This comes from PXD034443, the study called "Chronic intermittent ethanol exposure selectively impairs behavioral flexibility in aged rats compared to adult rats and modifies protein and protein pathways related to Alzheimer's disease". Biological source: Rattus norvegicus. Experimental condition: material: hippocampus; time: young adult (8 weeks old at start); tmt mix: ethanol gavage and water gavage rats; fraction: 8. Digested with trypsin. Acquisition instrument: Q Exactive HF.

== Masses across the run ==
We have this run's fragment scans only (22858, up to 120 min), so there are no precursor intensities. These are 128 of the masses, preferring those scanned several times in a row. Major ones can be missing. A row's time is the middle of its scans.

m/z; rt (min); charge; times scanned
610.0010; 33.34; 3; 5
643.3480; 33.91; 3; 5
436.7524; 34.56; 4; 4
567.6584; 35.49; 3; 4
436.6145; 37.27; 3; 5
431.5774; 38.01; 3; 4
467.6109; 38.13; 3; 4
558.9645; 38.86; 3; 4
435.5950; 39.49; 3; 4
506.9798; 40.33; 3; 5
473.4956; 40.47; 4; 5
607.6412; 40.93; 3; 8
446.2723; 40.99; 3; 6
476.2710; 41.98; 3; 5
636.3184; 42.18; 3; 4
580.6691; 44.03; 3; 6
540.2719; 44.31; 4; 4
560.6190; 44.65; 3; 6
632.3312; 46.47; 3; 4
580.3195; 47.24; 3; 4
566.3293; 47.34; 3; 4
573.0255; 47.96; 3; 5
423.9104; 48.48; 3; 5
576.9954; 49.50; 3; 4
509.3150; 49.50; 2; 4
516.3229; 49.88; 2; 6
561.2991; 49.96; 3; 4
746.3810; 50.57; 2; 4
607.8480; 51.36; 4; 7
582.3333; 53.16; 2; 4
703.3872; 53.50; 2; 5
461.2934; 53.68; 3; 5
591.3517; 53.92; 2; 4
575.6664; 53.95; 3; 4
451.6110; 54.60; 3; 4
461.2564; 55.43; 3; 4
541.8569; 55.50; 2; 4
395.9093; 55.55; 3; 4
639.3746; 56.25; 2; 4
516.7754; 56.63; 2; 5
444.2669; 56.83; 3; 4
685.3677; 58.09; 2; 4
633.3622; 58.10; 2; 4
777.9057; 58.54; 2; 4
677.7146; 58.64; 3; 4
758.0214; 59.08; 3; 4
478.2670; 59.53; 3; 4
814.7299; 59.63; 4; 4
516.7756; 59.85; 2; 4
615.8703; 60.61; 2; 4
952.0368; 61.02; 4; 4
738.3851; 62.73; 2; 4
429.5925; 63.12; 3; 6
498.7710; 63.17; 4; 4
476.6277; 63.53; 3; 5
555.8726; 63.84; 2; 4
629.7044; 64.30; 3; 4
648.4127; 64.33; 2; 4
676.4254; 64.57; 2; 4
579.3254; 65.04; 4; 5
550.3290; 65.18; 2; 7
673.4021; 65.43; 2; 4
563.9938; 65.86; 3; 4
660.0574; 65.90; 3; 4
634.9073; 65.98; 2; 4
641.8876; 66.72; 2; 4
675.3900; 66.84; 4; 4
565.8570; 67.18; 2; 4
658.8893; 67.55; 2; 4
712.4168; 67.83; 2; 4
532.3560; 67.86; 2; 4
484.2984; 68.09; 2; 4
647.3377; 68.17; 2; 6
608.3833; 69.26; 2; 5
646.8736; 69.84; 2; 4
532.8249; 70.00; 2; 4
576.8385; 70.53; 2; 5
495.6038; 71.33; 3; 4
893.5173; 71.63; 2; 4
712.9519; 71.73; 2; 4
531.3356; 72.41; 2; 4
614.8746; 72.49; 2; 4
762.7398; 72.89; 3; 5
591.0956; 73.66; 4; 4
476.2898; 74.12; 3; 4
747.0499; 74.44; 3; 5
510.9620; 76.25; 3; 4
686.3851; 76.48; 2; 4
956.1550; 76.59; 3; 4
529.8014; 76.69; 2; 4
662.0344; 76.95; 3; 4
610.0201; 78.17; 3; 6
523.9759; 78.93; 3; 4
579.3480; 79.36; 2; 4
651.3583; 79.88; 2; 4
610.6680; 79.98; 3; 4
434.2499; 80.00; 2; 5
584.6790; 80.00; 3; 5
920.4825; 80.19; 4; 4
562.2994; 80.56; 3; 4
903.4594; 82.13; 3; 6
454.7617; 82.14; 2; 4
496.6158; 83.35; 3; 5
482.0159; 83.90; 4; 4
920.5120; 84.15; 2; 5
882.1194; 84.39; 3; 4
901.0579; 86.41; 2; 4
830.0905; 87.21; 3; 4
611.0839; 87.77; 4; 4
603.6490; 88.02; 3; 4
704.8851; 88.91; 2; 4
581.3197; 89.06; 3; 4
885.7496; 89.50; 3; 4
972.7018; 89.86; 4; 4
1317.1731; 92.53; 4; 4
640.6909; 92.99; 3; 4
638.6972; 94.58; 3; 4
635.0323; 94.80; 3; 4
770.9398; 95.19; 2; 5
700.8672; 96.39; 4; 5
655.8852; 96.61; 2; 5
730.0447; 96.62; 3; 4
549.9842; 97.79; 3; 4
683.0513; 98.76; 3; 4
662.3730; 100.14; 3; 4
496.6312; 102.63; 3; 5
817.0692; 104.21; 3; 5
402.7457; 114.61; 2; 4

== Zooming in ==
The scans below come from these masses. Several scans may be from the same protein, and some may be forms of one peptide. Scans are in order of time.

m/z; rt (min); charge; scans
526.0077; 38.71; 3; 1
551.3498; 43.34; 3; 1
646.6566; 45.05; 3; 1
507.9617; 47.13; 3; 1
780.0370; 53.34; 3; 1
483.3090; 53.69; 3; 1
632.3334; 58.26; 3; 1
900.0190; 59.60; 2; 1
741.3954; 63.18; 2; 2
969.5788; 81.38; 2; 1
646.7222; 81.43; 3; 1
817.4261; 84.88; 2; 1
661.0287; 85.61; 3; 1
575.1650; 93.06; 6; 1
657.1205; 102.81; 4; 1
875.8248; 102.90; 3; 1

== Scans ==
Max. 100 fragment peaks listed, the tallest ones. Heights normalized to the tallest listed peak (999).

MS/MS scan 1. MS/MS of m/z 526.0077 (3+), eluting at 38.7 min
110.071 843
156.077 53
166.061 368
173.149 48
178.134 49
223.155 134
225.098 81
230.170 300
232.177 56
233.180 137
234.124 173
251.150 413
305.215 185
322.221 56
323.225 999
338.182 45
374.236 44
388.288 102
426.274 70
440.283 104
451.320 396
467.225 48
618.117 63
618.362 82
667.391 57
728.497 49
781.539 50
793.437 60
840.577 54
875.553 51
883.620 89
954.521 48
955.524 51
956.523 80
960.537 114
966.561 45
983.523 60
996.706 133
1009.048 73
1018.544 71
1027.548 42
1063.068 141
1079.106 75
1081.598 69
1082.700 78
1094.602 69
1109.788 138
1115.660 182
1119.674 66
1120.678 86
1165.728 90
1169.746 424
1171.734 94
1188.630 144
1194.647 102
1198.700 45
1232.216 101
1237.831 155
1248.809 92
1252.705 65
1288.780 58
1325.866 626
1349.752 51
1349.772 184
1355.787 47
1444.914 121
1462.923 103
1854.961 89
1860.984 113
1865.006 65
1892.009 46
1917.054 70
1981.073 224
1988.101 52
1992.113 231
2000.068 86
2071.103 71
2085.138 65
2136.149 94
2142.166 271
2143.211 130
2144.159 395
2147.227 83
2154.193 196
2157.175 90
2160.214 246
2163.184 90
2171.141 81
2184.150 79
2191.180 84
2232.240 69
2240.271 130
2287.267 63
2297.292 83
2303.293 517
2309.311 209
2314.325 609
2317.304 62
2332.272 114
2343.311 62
Hits:
  IHSEILK(tmtpro)K(tmtpro) (99%)
Source protein: Alpha-1,4 glucan phosphorylase (Pygm, B1WBU9)
Marked peaks: immonium H (110.071); a2 (223.155); b2 (251.150); cleaved tag (305.215); b3 (338.182); y1 (451.320); b4 (467.225); y2 (883.620); y3 (996.706); y4 (1109.788); y6 (1325.866); y7-H2O (1444.914); y7 (1462.923)

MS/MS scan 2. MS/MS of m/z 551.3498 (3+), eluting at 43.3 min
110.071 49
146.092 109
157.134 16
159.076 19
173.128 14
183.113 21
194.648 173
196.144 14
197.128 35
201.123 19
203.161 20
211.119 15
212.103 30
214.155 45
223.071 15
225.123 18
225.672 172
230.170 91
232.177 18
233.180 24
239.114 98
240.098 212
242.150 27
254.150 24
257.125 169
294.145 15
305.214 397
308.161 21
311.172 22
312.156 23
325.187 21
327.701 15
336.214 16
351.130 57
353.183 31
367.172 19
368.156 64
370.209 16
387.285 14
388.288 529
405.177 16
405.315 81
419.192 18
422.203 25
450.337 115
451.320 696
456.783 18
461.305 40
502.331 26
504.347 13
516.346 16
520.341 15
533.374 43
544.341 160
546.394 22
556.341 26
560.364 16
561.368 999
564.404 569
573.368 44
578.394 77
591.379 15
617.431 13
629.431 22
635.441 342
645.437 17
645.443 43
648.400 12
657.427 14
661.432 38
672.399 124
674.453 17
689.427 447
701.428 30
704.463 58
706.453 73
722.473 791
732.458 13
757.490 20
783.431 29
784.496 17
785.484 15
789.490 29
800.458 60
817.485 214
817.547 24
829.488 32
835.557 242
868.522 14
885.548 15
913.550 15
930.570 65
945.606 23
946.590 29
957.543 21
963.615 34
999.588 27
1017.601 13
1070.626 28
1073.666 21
Hits:
  K(tmtpro)QQQLSALK(tmtpro) (70%)
  (tmtpro)-KQQQLSALK(tmtpro) (25%)
Source protein: Myosin-10 (Myh10, Q9JLT0)
Marked peaks for the first candidate: int SA (159.076); int LS-CO (173.128); int LS-H2O (183.113); int LS (201.123); int QL-CO (214.155); int QL (242.150); int QQ (257.125); cleaved tag (305.214); b3-H2O²⁺ (336.214); int QQL (370.209); a1 (405.315); y1 (451.320); b5-H2O²⁺ (456.783); a2 (533.374); b2-NH3 (544.341); y2-H2O (546.394); b2 (561.368); y2 (564.404); y3-H2O (617.431); y3 (635.441); a3 (661.432); b3-NH3 (672.399); b3 (689.427); y4-H2O (704.463); y4 (722.473); a4 (789.490); b4-NH3 (800.458); b4 (817.485); y5-H2O (817.547); y5 (835.557); b5-NH3 (913.550); b5 (930.570); y6-H2O (945.606); y6-NH3 (946.590); y6 (963.615); b6-H2O (999.588); b6 (1017.601); b7-H2O (1070.626); y7-H2O (1073.666)

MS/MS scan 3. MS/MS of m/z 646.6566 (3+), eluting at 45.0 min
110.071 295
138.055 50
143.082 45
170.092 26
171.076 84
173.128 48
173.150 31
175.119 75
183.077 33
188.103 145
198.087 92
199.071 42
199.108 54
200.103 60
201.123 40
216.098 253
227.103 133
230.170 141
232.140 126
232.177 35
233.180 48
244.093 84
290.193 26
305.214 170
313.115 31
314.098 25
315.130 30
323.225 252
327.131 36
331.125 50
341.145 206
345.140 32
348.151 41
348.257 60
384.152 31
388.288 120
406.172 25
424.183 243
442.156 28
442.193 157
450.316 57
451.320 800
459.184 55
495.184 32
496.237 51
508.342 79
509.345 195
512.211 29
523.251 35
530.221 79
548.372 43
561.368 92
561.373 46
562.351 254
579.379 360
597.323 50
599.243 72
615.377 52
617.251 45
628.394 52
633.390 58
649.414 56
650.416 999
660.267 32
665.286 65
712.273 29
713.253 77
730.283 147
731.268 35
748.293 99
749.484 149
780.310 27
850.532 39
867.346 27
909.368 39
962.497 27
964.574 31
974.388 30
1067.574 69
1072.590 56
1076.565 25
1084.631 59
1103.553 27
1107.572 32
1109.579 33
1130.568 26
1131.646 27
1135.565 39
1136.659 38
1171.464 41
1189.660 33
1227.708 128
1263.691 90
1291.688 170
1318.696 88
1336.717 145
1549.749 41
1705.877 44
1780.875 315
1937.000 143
Hits:
  NTDQASMPENTVAQK(tmtpro) (99%)
Source protein: Myosin-10 (Myh10, Q9JLT0)
Marked peaks: int TV-CO (173.128); a2 (188.103); b2-H2O (198.087); b2-NH3 (199.071); int PE-CO (199.108); int QA (200.103); int TV (201.123); b2 (216.098); int PE (227.103); int DQ (244.093); y2²⁺ (290.193); cleaved tag (305.214); b3-H2O (313.115); b3-NH3 (314.098); int DQA (315.130); int TDQ-H2O (327.131); b3 (331.125); int PEN (341.145); int TDQ (345.140); b4-NH3 (442.156); int PENT (442.193); y1 (451.320); b4 (459.184); b5-H2O (512.211); b5 (530.221); y2-H2O (561.368); y2-NH3 (562.351); y2 (579.379); b6-H2O (599.243); b6 (617.251); y3-NH3 (633.390); y3 (650.416); b7-H2O (730.283); b7-NH3 (731.268); b7 (748.293); y4 (749.484); y5 (850.532); y6 (964.574); b9 (974.388); b11-H2O (1171.464)

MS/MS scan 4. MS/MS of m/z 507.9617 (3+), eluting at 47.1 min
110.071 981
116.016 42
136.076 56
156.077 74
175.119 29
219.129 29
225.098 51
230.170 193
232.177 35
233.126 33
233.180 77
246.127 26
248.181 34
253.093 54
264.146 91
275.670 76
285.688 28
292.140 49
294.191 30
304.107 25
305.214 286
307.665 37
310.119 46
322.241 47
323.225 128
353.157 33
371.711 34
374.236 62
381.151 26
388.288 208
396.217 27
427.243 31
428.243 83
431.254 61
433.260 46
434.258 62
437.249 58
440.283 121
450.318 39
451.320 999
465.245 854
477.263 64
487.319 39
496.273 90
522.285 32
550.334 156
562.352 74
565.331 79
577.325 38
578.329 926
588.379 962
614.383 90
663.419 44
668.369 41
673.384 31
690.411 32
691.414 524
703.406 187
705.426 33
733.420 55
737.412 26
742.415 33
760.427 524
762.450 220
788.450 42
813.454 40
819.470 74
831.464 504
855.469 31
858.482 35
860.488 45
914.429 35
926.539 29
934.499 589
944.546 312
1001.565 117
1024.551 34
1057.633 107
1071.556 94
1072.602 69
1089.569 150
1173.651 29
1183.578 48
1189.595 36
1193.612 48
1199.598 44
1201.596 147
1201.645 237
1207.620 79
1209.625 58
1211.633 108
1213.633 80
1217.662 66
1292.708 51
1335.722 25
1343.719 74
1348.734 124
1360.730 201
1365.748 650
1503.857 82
Hits:
  (tmtpro)-C(cam)ILAGDHK(tmtpro) (99%)
Source protein: DNA-binding protein SMUBP-2 (Ighmbp2, Q9EQN5)
Marked peaks: immonium H (110.071); int DH-CO (225.098); int DH (253.093); cleaved tag (305.214); y4-H2O²⁺ (371.711); int AGDH (381.151); a1 (437.249); y1 (451.320); b1 (465.245); a2 (550.334); b2 (578.329); y2 (588.379); a3 (663.419); b3 (691.414); y3 (703.406); y4-H2O (742.415); y4 (760.427); b4 (762.450); y5-H2O (813.454); b5 (819.470); y5 (831.464); y6-H2O (926.539); b6 (934.499); y6 (944.546); y7 (1057.633); b7 (1071.556)

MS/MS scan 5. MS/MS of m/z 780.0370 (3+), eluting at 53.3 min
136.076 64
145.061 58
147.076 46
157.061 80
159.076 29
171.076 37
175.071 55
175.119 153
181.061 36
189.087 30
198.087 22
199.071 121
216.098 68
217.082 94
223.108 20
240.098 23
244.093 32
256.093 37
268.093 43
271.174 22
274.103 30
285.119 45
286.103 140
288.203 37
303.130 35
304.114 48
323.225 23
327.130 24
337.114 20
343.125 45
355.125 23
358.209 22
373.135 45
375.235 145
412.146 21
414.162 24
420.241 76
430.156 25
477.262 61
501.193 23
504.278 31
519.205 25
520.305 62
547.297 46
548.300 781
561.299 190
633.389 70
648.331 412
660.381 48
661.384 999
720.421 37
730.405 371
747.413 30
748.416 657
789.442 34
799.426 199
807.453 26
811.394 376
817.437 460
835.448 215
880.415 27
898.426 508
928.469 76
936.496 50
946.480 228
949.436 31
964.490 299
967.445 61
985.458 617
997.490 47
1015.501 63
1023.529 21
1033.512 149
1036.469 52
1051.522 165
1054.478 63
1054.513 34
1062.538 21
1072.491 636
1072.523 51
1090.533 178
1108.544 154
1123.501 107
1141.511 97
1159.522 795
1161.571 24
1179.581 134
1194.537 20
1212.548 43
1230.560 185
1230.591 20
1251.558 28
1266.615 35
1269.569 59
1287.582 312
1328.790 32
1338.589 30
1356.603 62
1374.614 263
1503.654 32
Hits:
  (tmtpro)-DGALSSESGASSSSYSGESLR (99%)
Source protein: Coiled-coil domain containing 177 (Ccdc177, D4A8V2)
Marked peaks: immonium Y (136.076); int SG (145.061); int SS-CO (147.076); int SS-H2O (157.061); int AS (159.076); int SS (175.071); y1 (175.119); int SE-CO (189.087); int SGA-H2O (198.087); int SE-H2O (199.071); int SGA (216.098); int SE (217.082); int ESG-H2O (256.093); y2-NH3 (271.174); int ESG (274.103); int SSE-H2O (286.103); y2 (288.203); int SGAS (303.130); int SSE (304.114); y3-NH3 (358.209); y3 (375.235); b1 (420.241); b2 (477.262); y4 (504.278); a3 (520.305); b3 (548.300); y5 (561.299); a4 (633.389); y6 (648.331); b4 (661.384); a5 (720.421); b5-H2O (730.405); b5 (748.416); a6 (807.453); y7 (811.394); b6-H2O (817.437); b6 (835.448); y8-H2O (880.415); y8 (898.426); a7 (936.496); b7-H2O (946.480); b7 (964.490); y9-H2O (967.445); y9 (985.458); a8 (1023.529); b8-H2O (1033.512); b8 (1051.522); y10-H2O (1054.478); y10 (1072.491); b9-H2O (1090.533); b9 (1108.544); y11-H2O (1141.511); y11 (1159.522); b10-H2O (1161.571); b10 (1179.581); y12-H2O (1212.548); y12 (1230.560); b11 (1266.615); y13-H2O (1269.569); y13 (1287.582); y14-H2O (1356.603); y14 (1374.614); y15 (1503.654)

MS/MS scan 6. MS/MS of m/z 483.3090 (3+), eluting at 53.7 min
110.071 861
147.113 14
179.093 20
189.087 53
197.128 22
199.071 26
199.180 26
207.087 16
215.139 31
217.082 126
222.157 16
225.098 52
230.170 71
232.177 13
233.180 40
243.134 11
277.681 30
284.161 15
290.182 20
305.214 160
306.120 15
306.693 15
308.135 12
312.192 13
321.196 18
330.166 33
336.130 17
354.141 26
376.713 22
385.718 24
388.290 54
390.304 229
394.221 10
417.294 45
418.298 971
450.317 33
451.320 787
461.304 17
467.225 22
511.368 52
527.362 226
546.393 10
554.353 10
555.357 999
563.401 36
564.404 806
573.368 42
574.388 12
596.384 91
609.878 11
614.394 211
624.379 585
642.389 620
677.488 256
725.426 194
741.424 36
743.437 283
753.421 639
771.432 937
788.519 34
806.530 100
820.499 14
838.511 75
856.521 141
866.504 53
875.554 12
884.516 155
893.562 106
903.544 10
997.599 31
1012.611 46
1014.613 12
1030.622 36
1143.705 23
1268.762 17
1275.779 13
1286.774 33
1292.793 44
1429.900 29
Hits:
  (tmtpro)-IHSEILK(tmtpro) (99%)
Source protein: Alpha-1,4 glucan phosphorylase (Pygm, B1WBU9)
Marked peaks: immonium H (110.071); int SE-CO (189.087); int SE-H2O (199.071); int HS-H2O (207.087); int EI-CO (215.139); int SE (217.082); int HS (225.098); int EI (243.134); cleaved tag (305.214); int SEI (330.166); int HSE-H2O (336.130); int HSE (354.141); a1 (390.304); b1 (418.298); y1 (451.320); int HSEI (467.225); a2 (527.362); y2-H2O (546.393); b2 (555.357); y2 (564.404); a3 (614.394); b3-H2O (624.379); b3 (642.389); y3 (677.488); a4 (743.437); b4-H2O (753.421); b4 (771.432); y4-H2O (788.519); y4 (806.530); a5 (856.521); b5-H2O (866.504); y5-H2O (875.554); b5 (884.516); y5 (893.562); b6 (997.599); y6-H2O (1012.611); y6 (1030.622)

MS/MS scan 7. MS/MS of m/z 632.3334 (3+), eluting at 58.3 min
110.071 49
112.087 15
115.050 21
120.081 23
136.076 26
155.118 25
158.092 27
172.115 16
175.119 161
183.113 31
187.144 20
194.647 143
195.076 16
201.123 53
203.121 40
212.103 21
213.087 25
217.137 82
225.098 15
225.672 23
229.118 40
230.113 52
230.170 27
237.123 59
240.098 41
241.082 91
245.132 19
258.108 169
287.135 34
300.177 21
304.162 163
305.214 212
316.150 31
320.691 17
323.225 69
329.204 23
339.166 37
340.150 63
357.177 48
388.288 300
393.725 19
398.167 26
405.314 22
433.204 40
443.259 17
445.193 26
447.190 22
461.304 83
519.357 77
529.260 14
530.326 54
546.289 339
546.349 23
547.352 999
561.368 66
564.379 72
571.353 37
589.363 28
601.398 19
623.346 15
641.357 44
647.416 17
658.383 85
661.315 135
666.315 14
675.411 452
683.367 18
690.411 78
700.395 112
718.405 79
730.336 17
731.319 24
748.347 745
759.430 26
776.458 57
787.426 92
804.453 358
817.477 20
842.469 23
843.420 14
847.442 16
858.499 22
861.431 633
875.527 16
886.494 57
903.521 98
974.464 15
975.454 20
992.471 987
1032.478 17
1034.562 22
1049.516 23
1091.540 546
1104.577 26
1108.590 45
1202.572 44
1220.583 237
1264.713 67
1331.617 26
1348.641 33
Hits:
  NK(tmtpro)QEVMISDLEER (99%)
Source protein: Myosin-10 (Myh10, Q9JLT0)
Marked peaks: immonium R-NH3 (112.087); y1-NH3 (158.092); y1 (175.119); int IS-H2O (183.113); int IS (201.123); int MI-CO (217.137); int EV (229.118); int QE-CO (230.113); int QE-H2O (240.098); int MI (245.132); int QE (258.108); y2-NH3 (287.135); y2 (304.162); cleaved tag (305.214); int ISD (316.150); b3-H2O²⁺ (329.204); int QEV-H2O (339.166); int QEV (357.177); b4-H2O²⁺ (393.725); y3 (433.204); b5-H2O²⁺ (443.259); int SDLE (445.193); int MISD (447.190); a2 (519.357); y4-NH3 (529.260); b2-NH3 (530.326); y4 (546.289); b2 (547.352); int K(tmtpro)Q (561.368); a3 (647.416); b3-NH3 (658.383); y5 (661.315); y11-NH3²⁺ (666.315); b3 (675.411); int K(tmtpro)QE (690.411); y6-H2O (730.336); y6-NH3 (731.319); y6 (748.347); a4 (776.458); b4-NH3 (787.426); b4 (804.453); y7-H2O (843.420); y7 (861.431); a5 (875.527); b5-NH3 (886.494); b5 (903.521); y8-H2O (974.464); y8-NH3 (975.454); y8 (992.471); b6 (1034.562); y9 (1091.540); y10-H2O (1202.572); y10 (1220.583); y11-NH3 (1331.617); y11 (1348.641)

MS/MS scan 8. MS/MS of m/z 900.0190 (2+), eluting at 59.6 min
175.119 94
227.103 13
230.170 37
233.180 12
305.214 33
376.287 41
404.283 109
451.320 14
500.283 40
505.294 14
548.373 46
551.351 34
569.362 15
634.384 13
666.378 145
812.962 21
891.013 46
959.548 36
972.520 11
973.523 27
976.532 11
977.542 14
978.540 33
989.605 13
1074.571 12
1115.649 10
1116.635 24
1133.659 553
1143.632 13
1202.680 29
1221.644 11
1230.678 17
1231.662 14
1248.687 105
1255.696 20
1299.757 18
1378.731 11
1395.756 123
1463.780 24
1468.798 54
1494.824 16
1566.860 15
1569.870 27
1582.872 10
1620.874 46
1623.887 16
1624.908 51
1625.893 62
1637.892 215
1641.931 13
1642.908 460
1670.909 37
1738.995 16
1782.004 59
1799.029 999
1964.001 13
Hits:
  (tmtpro)-VFN(deam)GSGK(tmtpro)PIDR (99%)
Source protein: V-type proton ATPase subunit B, brain isoform (Atp6v1b2, P62815)
Marked peaks: y1 (175.119); cleaved tag (305.214); a1 (376.287); b1 (404.283); y4 (500.283); b2 (551.351); int GSGK(tmtpro) (634.384); b3 (666.378); b10²⁺ (812.962); p-H2O²⁺ (891.013); y6 (989.605); y8-H2O (1115.649); y8-NH3 (1116.635); y8 (1133.659); y9-H2O (1230.678); y9-NH3 (1231.662); y9 (1248.687); b7 (1299.757); y10-NH3 (1378.731); y10 (1395.756); b10 (1624.908); p (1799.029)

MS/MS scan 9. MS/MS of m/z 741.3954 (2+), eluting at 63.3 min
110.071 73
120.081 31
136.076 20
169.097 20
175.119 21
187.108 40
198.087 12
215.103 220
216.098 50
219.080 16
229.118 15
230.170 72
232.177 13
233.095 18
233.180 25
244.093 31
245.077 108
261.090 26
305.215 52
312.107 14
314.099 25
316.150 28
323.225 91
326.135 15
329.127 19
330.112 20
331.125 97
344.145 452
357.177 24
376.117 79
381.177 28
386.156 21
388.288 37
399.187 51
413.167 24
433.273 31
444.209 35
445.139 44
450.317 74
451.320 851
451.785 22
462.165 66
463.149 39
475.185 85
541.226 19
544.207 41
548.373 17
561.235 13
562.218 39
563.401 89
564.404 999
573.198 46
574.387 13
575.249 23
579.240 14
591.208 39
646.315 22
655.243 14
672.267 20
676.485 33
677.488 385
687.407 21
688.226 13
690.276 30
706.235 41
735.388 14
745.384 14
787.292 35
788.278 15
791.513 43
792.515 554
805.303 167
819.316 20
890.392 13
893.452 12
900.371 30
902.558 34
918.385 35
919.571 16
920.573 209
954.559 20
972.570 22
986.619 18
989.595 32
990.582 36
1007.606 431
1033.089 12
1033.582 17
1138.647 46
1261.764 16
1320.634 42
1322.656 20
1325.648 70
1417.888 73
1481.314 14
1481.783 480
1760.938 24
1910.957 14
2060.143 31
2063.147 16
Hits:
  VDEMSQDIIK(tmtpro) (99%)
Source protein: Eukaryotic translation initiation factor 3 subunit H (Eif3h, Q6P9U8)
Marked peaks: a2 (187.108); int SQ-H2O (198.087); b2 (215.103); int SQ (216.098); int MS (219.080); int DI (229.118); int EM-CO (233.095); int QD (244.093); int DE (245.077); int EM (261.090); cleaved tag (305.215); a3 (316.150); b3-H2O (326.135); int SQD (331.125); b3 (344.145); int QDI (357.177); int DEM (376.117); int SQDI (444.209); y1 (451.320); y5-H2O²⁺ (451.785); int MSQD (462.165); int DEMS (463.149); b4 (475.185); b5-H2O (544.207); b5 (562.218); y2 (564.404); b6-H2O (672.267); y3 (677.488); b6 (690.276); b7-H2O (787.292); b7-NH3 (788.278); y4 (792.515); b7 (805.303); a8 (890.392); b8-H2O (900.371); y5-H2O (902.558); b8 (918.385); y5 (920.573); y6-H2O (989.595); y6-NH3 (990.582); y6 (1007.606); y7 (1138.647); p (1481.783)

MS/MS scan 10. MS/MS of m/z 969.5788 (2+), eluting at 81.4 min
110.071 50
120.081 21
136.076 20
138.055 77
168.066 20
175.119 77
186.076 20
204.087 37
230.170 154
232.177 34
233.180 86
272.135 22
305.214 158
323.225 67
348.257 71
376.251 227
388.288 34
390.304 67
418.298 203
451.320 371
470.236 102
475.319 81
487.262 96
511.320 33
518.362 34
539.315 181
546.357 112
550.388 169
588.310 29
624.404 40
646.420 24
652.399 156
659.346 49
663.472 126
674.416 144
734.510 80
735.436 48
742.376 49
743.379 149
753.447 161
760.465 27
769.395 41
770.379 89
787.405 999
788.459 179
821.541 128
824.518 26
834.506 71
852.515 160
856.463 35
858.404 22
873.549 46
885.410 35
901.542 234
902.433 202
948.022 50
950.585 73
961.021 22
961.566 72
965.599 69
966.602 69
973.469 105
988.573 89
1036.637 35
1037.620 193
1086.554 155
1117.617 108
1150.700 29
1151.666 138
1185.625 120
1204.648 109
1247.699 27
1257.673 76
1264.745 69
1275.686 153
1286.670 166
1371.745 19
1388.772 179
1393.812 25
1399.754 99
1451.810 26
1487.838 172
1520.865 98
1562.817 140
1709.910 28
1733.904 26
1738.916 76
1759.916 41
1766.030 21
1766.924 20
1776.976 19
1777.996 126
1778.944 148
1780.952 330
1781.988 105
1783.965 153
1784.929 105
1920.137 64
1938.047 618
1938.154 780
Hits:
  (tmtpro)-LGAQNLSESALVK(tmtpro) (99%)
Source protein: Parkinson disease protein 7 homolog (Park7, O88767)
Marked peaks: cleaved tag (305.214); a1 (390.304); b1 (418.298); y1 (451.320); b2 (475.319); a3 (518.362); b3 (546.357); y2 (550.388); a4 (646.420); y3 (663.472); b4 (674.416); y4 (734.510); a5 (760.465); b5 (788.459); y5 (821.541); a6 (873.549); b6 (901.542); y6 (950.585); b7 (988.573); y7 (1037.620); b8 (1117.617); y8 (1150.700); b9 (1204.648); a10 (1247.699); b10-H2O (1257.673); y9 (1264.745); b10 (1275.686); b11-NH3 (1371.745); b11 (1388.772); b12 (1487.838); y12 (1520.865); p (1938.154)

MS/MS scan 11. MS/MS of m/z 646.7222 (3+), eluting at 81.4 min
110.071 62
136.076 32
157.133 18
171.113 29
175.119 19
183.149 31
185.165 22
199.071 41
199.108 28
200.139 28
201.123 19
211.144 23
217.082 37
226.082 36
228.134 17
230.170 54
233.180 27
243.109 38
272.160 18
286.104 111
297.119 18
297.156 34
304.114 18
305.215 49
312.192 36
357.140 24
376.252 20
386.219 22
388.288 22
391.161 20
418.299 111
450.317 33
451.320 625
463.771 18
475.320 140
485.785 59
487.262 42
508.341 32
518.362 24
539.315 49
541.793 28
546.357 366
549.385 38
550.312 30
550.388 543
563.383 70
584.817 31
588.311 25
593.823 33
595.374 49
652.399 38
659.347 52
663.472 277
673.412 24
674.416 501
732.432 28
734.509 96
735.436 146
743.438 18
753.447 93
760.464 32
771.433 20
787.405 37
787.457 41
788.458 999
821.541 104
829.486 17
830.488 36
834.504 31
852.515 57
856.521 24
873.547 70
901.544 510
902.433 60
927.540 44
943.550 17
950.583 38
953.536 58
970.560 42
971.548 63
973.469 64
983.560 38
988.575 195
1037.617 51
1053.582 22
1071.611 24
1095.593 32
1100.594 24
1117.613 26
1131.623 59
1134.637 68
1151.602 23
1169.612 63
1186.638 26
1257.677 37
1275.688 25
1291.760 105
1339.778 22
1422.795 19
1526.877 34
The same neutral mass as scan 10, in a different charge state and at about the same time. Recurring here: scan 10's b10, y1, y2, y3, y4, y5, y6 and y7.
Hits:
  (tmtpro)-LGAQNLSESALVK(tmtpro) (99%)
Source protein: Parkinson disease protein 7 homolog (Park7, O88767)
Marked peaks: int SE-H2O (199.071); int NL-CO (200.139); int LS (201.123); int SE (217.082); int NL (228.134); int QN (243.109); int SAL (272.160); int SES-H2O (286.104); int SES (304.114); cleaved tag (305.215); b1 (418.299); y1 (451.320); b2 (475.320); a3 (518.362); b3 (546.357); y2 (550.388); y3 (663.472); b4 (674.416); y4 (734.509); a5 (760.464); b5-NH3 (771.433); b5 (788.458); y5 (821.541); a6 (873.547); b6 (901.544); y6 (950.583); b7-H2O (970.560); b7-NH3 (971.548); b7 (988.575); y7 (1037.617); b8-NH3 (1100.594); b8 (1117.613); b9-H2O (1186.638); b10-H2O (1257.677); b10 (1275.688)

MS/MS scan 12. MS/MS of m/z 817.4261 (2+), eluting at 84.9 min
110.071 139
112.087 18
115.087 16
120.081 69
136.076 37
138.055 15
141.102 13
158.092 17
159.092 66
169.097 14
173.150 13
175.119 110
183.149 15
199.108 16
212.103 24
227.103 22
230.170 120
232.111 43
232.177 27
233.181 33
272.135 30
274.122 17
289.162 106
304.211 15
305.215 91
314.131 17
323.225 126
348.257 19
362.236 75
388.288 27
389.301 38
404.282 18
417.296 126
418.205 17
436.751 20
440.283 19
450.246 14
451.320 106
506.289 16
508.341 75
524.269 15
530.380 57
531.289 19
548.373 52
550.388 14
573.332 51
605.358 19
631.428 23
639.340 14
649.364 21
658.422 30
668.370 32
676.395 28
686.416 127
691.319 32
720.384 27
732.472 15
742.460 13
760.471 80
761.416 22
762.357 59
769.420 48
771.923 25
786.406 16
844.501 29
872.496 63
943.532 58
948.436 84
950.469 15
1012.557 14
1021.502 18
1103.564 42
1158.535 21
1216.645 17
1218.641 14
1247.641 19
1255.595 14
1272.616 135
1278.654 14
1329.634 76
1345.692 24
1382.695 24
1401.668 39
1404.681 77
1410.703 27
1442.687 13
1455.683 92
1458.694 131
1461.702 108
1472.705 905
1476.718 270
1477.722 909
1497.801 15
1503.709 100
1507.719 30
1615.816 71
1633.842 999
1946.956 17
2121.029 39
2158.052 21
Hits:
  (tmtpro)-GPNLWAC(cam)LENR (99%)
Source protein: Ubiquitin carboxyl-terminal hydrolase (Usp33, F1LPJ7)
Marked peaks: immonium R-NH3 (112.087); y1-NH3 (158.092); immonium W (159.092); y1 (175.119); y2-NH3 (272.135); y2 (289.162); cleaved tag (305.215); b1 (362.236); y3 (418.205); y4 (531.289); b3 (573.332); a4 (658.422); b4 (686.416); y5 (691.319); y6 (762.357); a5 (844.501); b5 (872.496); b6 (943.532); y7 (948.436); b7 (1103.564); y9-NH3 (1158.535); b8 (1216.645); y10-NH3 (1255.595); y10 (1272.616); b9 (1345.692); p (1633.842)

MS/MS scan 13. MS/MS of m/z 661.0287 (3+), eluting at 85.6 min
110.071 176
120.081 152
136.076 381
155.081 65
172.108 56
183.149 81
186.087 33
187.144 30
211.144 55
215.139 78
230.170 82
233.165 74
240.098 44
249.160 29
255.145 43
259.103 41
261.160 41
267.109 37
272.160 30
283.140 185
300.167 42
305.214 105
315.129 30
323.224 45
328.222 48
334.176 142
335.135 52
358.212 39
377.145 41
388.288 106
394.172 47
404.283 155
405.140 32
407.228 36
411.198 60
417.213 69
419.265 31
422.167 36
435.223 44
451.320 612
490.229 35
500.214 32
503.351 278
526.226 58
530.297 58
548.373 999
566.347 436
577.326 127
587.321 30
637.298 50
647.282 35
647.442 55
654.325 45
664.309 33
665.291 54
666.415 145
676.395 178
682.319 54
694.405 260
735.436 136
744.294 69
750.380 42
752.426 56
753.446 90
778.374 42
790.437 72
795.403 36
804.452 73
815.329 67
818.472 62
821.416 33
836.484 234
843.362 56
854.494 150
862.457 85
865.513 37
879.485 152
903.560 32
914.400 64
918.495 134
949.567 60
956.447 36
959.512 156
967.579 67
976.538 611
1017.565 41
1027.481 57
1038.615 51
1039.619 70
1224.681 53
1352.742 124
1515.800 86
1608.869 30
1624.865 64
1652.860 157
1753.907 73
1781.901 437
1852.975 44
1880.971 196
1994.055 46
Hits:
  FLSNGYIPIPGQQDK(tmtpro) (99%)
Source protein: Myosin-10 (Myh10, Q9JLT0)
Marked peaks: immonium F (120.081); immonium Y (136.076); a2 (233.165); int SNG (259.103); b2 (261.160); int PGQ (283.140); cleaved tag (305.214); int GYI (334.176); int NGY (335.135); int PGQQ (411.198); int SNGY (422.167); y1 (451.320); int PGQQD (526.226); y2 (566.347); a6 (654.325); b6-H2O (664.309); b6-NH3 (665.291); y3-H2O (676.395); b6 (682.319); y3 (694.405); b7-NH3 (778.374); b7 (795.403); y4-H2O (804.452); y5-NH3 (862.457); y5 (879.485); y6-NH3 (959.512); y6 (976.538)

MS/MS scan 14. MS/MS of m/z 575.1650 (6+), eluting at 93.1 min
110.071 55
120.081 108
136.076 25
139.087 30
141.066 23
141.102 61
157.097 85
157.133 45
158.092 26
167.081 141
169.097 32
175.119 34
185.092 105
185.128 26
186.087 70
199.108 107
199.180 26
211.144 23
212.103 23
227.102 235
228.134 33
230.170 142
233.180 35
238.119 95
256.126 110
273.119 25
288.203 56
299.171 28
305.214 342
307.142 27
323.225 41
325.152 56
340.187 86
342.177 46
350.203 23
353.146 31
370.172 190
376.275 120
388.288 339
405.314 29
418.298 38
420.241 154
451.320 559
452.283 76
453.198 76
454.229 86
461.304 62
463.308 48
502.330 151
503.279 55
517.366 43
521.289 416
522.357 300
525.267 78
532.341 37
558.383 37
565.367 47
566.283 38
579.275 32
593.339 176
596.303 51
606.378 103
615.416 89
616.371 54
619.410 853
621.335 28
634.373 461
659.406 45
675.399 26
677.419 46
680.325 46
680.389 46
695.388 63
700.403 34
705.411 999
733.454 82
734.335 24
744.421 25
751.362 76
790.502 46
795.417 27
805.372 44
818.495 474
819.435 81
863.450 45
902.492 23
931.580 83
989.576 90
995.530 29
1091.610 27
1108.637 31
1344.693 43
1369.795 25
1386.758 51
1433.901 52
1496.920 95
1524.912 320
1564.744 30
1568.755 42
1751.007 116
Hits:
  (tmtpro)-DTIALLC(cam)K(tmtpro)PEPELNAAIPSANPAK(tmtpro) (90%)
Source protein: Programmed cell death 6-interacting protein (Pdcd6ip, Q9QZA2)
Marked peaks: int PA-CO (141.102); int PS-CO (157.097); int IA-CO (157.133); int NA-CO (158.092); int PS-H2O (167.081); int PA (169.097); int PS (185.092); int IA (185.128); int NA (186.087); int PE-CO (199.108); int IP (211.144); int NP (212.103); int PE (227.102); int LN (228.134); int SAN (273.119); int LNA (299.171); cleaved tag (305.214); int PEL (340.187); int PSAN (370.172); b1 (420.241); y1 (451.320); int PEPE (453.198); int PELN (454.229); b2-H2O (503.279); b2 (521.289); y2 (522.357); int PELNA (525.267); int PEPEL (566.283); int C(cam)K(tmtpro) (593.339); int PELNAA (596.303); a3 (606.378); y3 (619.410); b3 (634.373); int K(tmtpro)PE (659.406); a4 (677.419); int PEPELN (680.325); b4 (705.411); y4 (733.454); a5 (790.502); b5 (818.495); int C(cam)K(tmtpro)PE (819.435); b6 (931.580); b7 (1091.610)

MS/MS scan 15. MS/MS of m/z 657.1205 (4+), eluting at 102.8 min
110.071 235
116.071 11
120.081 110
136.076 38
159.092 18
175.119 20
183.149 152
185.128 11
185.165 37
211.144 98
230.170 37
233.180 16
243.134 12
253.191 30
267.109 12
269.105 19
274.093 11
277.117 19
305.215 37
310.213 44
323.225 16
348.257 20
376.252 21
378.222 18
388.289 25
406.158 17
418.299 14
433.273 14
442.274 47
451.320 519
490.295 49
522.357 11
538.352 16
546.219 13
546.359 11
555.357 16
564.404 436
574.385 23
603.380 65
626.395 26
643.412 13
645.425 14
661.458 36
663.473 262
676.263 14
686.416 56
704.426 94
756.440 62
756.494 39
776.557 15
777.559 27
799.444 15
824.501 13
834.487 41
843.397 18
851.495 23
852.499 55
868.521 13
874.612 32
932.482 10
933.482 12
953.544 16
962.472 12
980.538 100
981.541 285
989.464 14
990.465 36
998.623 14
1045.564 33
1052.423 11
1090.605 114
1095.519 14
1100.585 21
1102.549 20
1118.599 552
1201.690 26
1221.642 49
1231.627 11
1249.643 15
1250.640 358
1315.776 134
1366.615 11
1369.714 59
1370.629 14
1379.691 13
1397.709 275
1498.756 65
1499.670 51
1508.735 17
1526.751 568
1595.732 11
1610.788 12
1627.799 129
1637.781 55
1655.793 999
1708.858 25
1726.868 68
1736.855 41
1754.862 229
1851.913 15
Hits:
  (tmtpro)-ANITFEHMFEEVPIVIK(tmtpro) (99%)
Source protein: Eukaryotic translation initiation factor 3 subunit H (Eif3h, Q6P9U8)
Marked peaks: immonium H (110.071); immonium F (120.081); cleaved tag (305.215); int VPI (310.213); a1 (348.257); b1 (376.252); y1 (451.320); b2 (490.295); y2 (564.404); b3 (603.380); y3 (663.473); b4-H2O (686.416); b4 (704.426); y4 (776.557); b5 (851.495); b6 (980.538)

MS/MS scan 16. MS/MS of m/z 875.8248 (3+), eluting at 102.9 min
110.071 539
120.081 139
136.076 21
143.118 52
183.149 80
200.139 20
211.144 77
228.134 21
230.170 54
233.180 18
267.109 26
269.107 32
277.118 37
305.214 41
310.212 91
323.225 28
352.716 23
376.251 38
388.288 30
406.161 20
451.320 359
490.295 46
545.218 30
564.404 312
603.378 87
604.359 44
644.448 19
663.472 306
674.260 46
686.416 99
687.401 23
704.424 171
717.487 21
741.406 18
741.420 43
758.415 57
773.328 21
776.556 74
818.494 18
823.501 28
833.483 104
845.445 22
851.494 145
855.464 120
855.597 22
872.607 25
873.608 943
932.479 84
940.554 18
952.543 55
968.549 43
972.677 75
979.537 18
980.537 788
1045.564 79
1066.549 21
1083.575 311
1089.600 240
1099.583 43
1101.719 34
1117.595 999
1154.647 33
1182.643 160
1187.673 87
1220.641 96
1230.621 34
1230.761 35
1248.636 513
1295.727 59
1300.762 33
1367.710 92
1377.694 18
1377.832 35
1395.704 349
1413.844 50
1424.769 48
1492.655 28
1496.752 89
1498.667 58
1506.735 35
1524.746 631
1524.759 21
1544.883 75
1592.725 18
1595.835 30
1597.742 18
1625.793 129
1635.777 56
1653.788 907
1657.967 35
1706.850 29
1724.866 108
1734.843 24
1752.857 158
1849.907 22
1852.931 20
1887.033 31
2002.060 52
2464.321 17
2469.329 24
The same neutral mass as scan 15, at another charge and at about the same time. The peaks in common include that scan's b3, b4, b5, b6, y1, y2, y3 and y4.
Hits:
  (tmtpro)-ANITFEHMFEEVPIVIK(tmtpro) (99%)
Source protein: Eukaryotic translation initiation factor 3 subunit H (Eif3h, Q6P9U8)
Marked peaks: immonium H (110.071); immonium F (120.081); int PI-CO (183.149); int NI-CO (200.139); int PI (211.144); int NI (228.134); int EH (267.109); int HM (269.107); int FE (277.118); cleaved tag (305.214); int VPI (310.212); b1 (376.251); int FEE (406.161); y1 (451.320); b2 (490.295); int FEHM (545.218); y2 (564.404); b3 (603.378); y3 (663.472); b4-H2O (686.416); b4-NH3 (687.401); b4 (704.424); y4 (776.556); a5 (823.501); b5-H2O (833.483); b5 (851.494); y5 (873.608); a6 (952.543); y6 (972.677); b6 (980.537); a7 (1089.600); b7-H2O (1099.583); y7 (1101.719); b7 (1117.595); a8 (1220.641); b8-H2O (1230.621); y8 (1230.761); b8 (1248.636); a9 (1367.710); b9-H2O (1377.694); y9 (1377.832); b9 (1395.704); a10 (1496.752); b10-H2O (1506.735); b10 (1524.746); a11 (1625.793); b11-H2O (1635.777); b11 (1653.788); a12 (1724.866); b12-H2O (1734.843); b12 (1752.857); b13 (1849.907)

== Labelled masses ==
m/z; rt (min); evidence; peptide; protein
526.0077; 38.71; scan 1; IHSEILK(tmtpro)K(tmtpro); Pygm
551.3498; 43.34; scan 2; K(tmtpro)QQQLSALK(tmtpro) (site uncertain); Myh10
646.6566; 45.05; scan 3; NTDQASMPENTVAQK(tmtpro); Myh10
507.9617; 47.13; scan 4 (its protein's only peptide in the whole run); (tmtpro)-C(cam)ILAGDHK(tmtpro); Ighmbp2 (rests on one peptide)
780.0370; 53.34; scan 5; (tmtpro)-DGALSSESGASSSSYSGESLR; Ccdc177
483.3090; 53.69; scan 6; (tmtpro)-IHSEILK(tmtpro); Pygm
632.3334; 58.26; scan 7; NK(tmtpro)QEVMISDLEER; Myh10
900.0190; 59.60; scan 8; (tmtpro)-VFN(deam)GSGK(tmtpro)PIDR; Atp6v1b2
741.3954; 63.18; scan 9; VDEMSQDIIK(tmtpro); Eif3h
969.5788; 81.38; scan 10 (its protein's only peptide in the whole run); (tmtpro)-LGAQNLSESALVK(tmtpro); Park7 (rests on one peptide)
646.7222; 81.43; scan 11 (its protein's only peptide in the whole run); (tmtpro)-LGAQNLSESALVK(tmtpro); Park7 (rests on one peptide)
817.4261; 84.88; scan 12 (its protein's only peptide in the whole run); (tmtpro)-GPNLWAC(cam)LENR; Usp33 (rests on one peptide)
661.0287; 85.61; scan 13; FLSNGYIPIPGQQDK(tmtpro); Myh10
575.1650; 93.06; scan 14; (tmtpro)-DTIALLC(cam)K(tmtpro)PEPELNAAIPSANPAK(tmtpro); Pdcd6ip
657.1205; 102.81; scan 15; (tmtpro)-ANITFEHMFEEVPIVIK(tmtpro); Eif3h
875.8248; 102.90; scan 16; (tmtpro)-ANITFEHMFEEVPIVIK(tmtpro); Eif3h

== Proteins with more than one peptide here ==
- Scans 1 and 6: 2 peptides of Alpha-1,4 glucan phosphorylase (Pygm, B1WBU9). These scans cover residues 459-466 of its 842 residues.
- Scans 2, 3, 7 and 13: 4 peptides of Myosin-10 (Myh10, Q9JLT0). These scans cover residues 309-323, 366-380, 809-817 and 1030-1042 of its 1976 residues.
- Scans 9, 15 and 16: 2 peptides of Eukaryotic translation initiation factor 3 subunit H (Eif3h, Q6P9U8). These scans cover residues 190-206 and 250-259 of its 352 residues.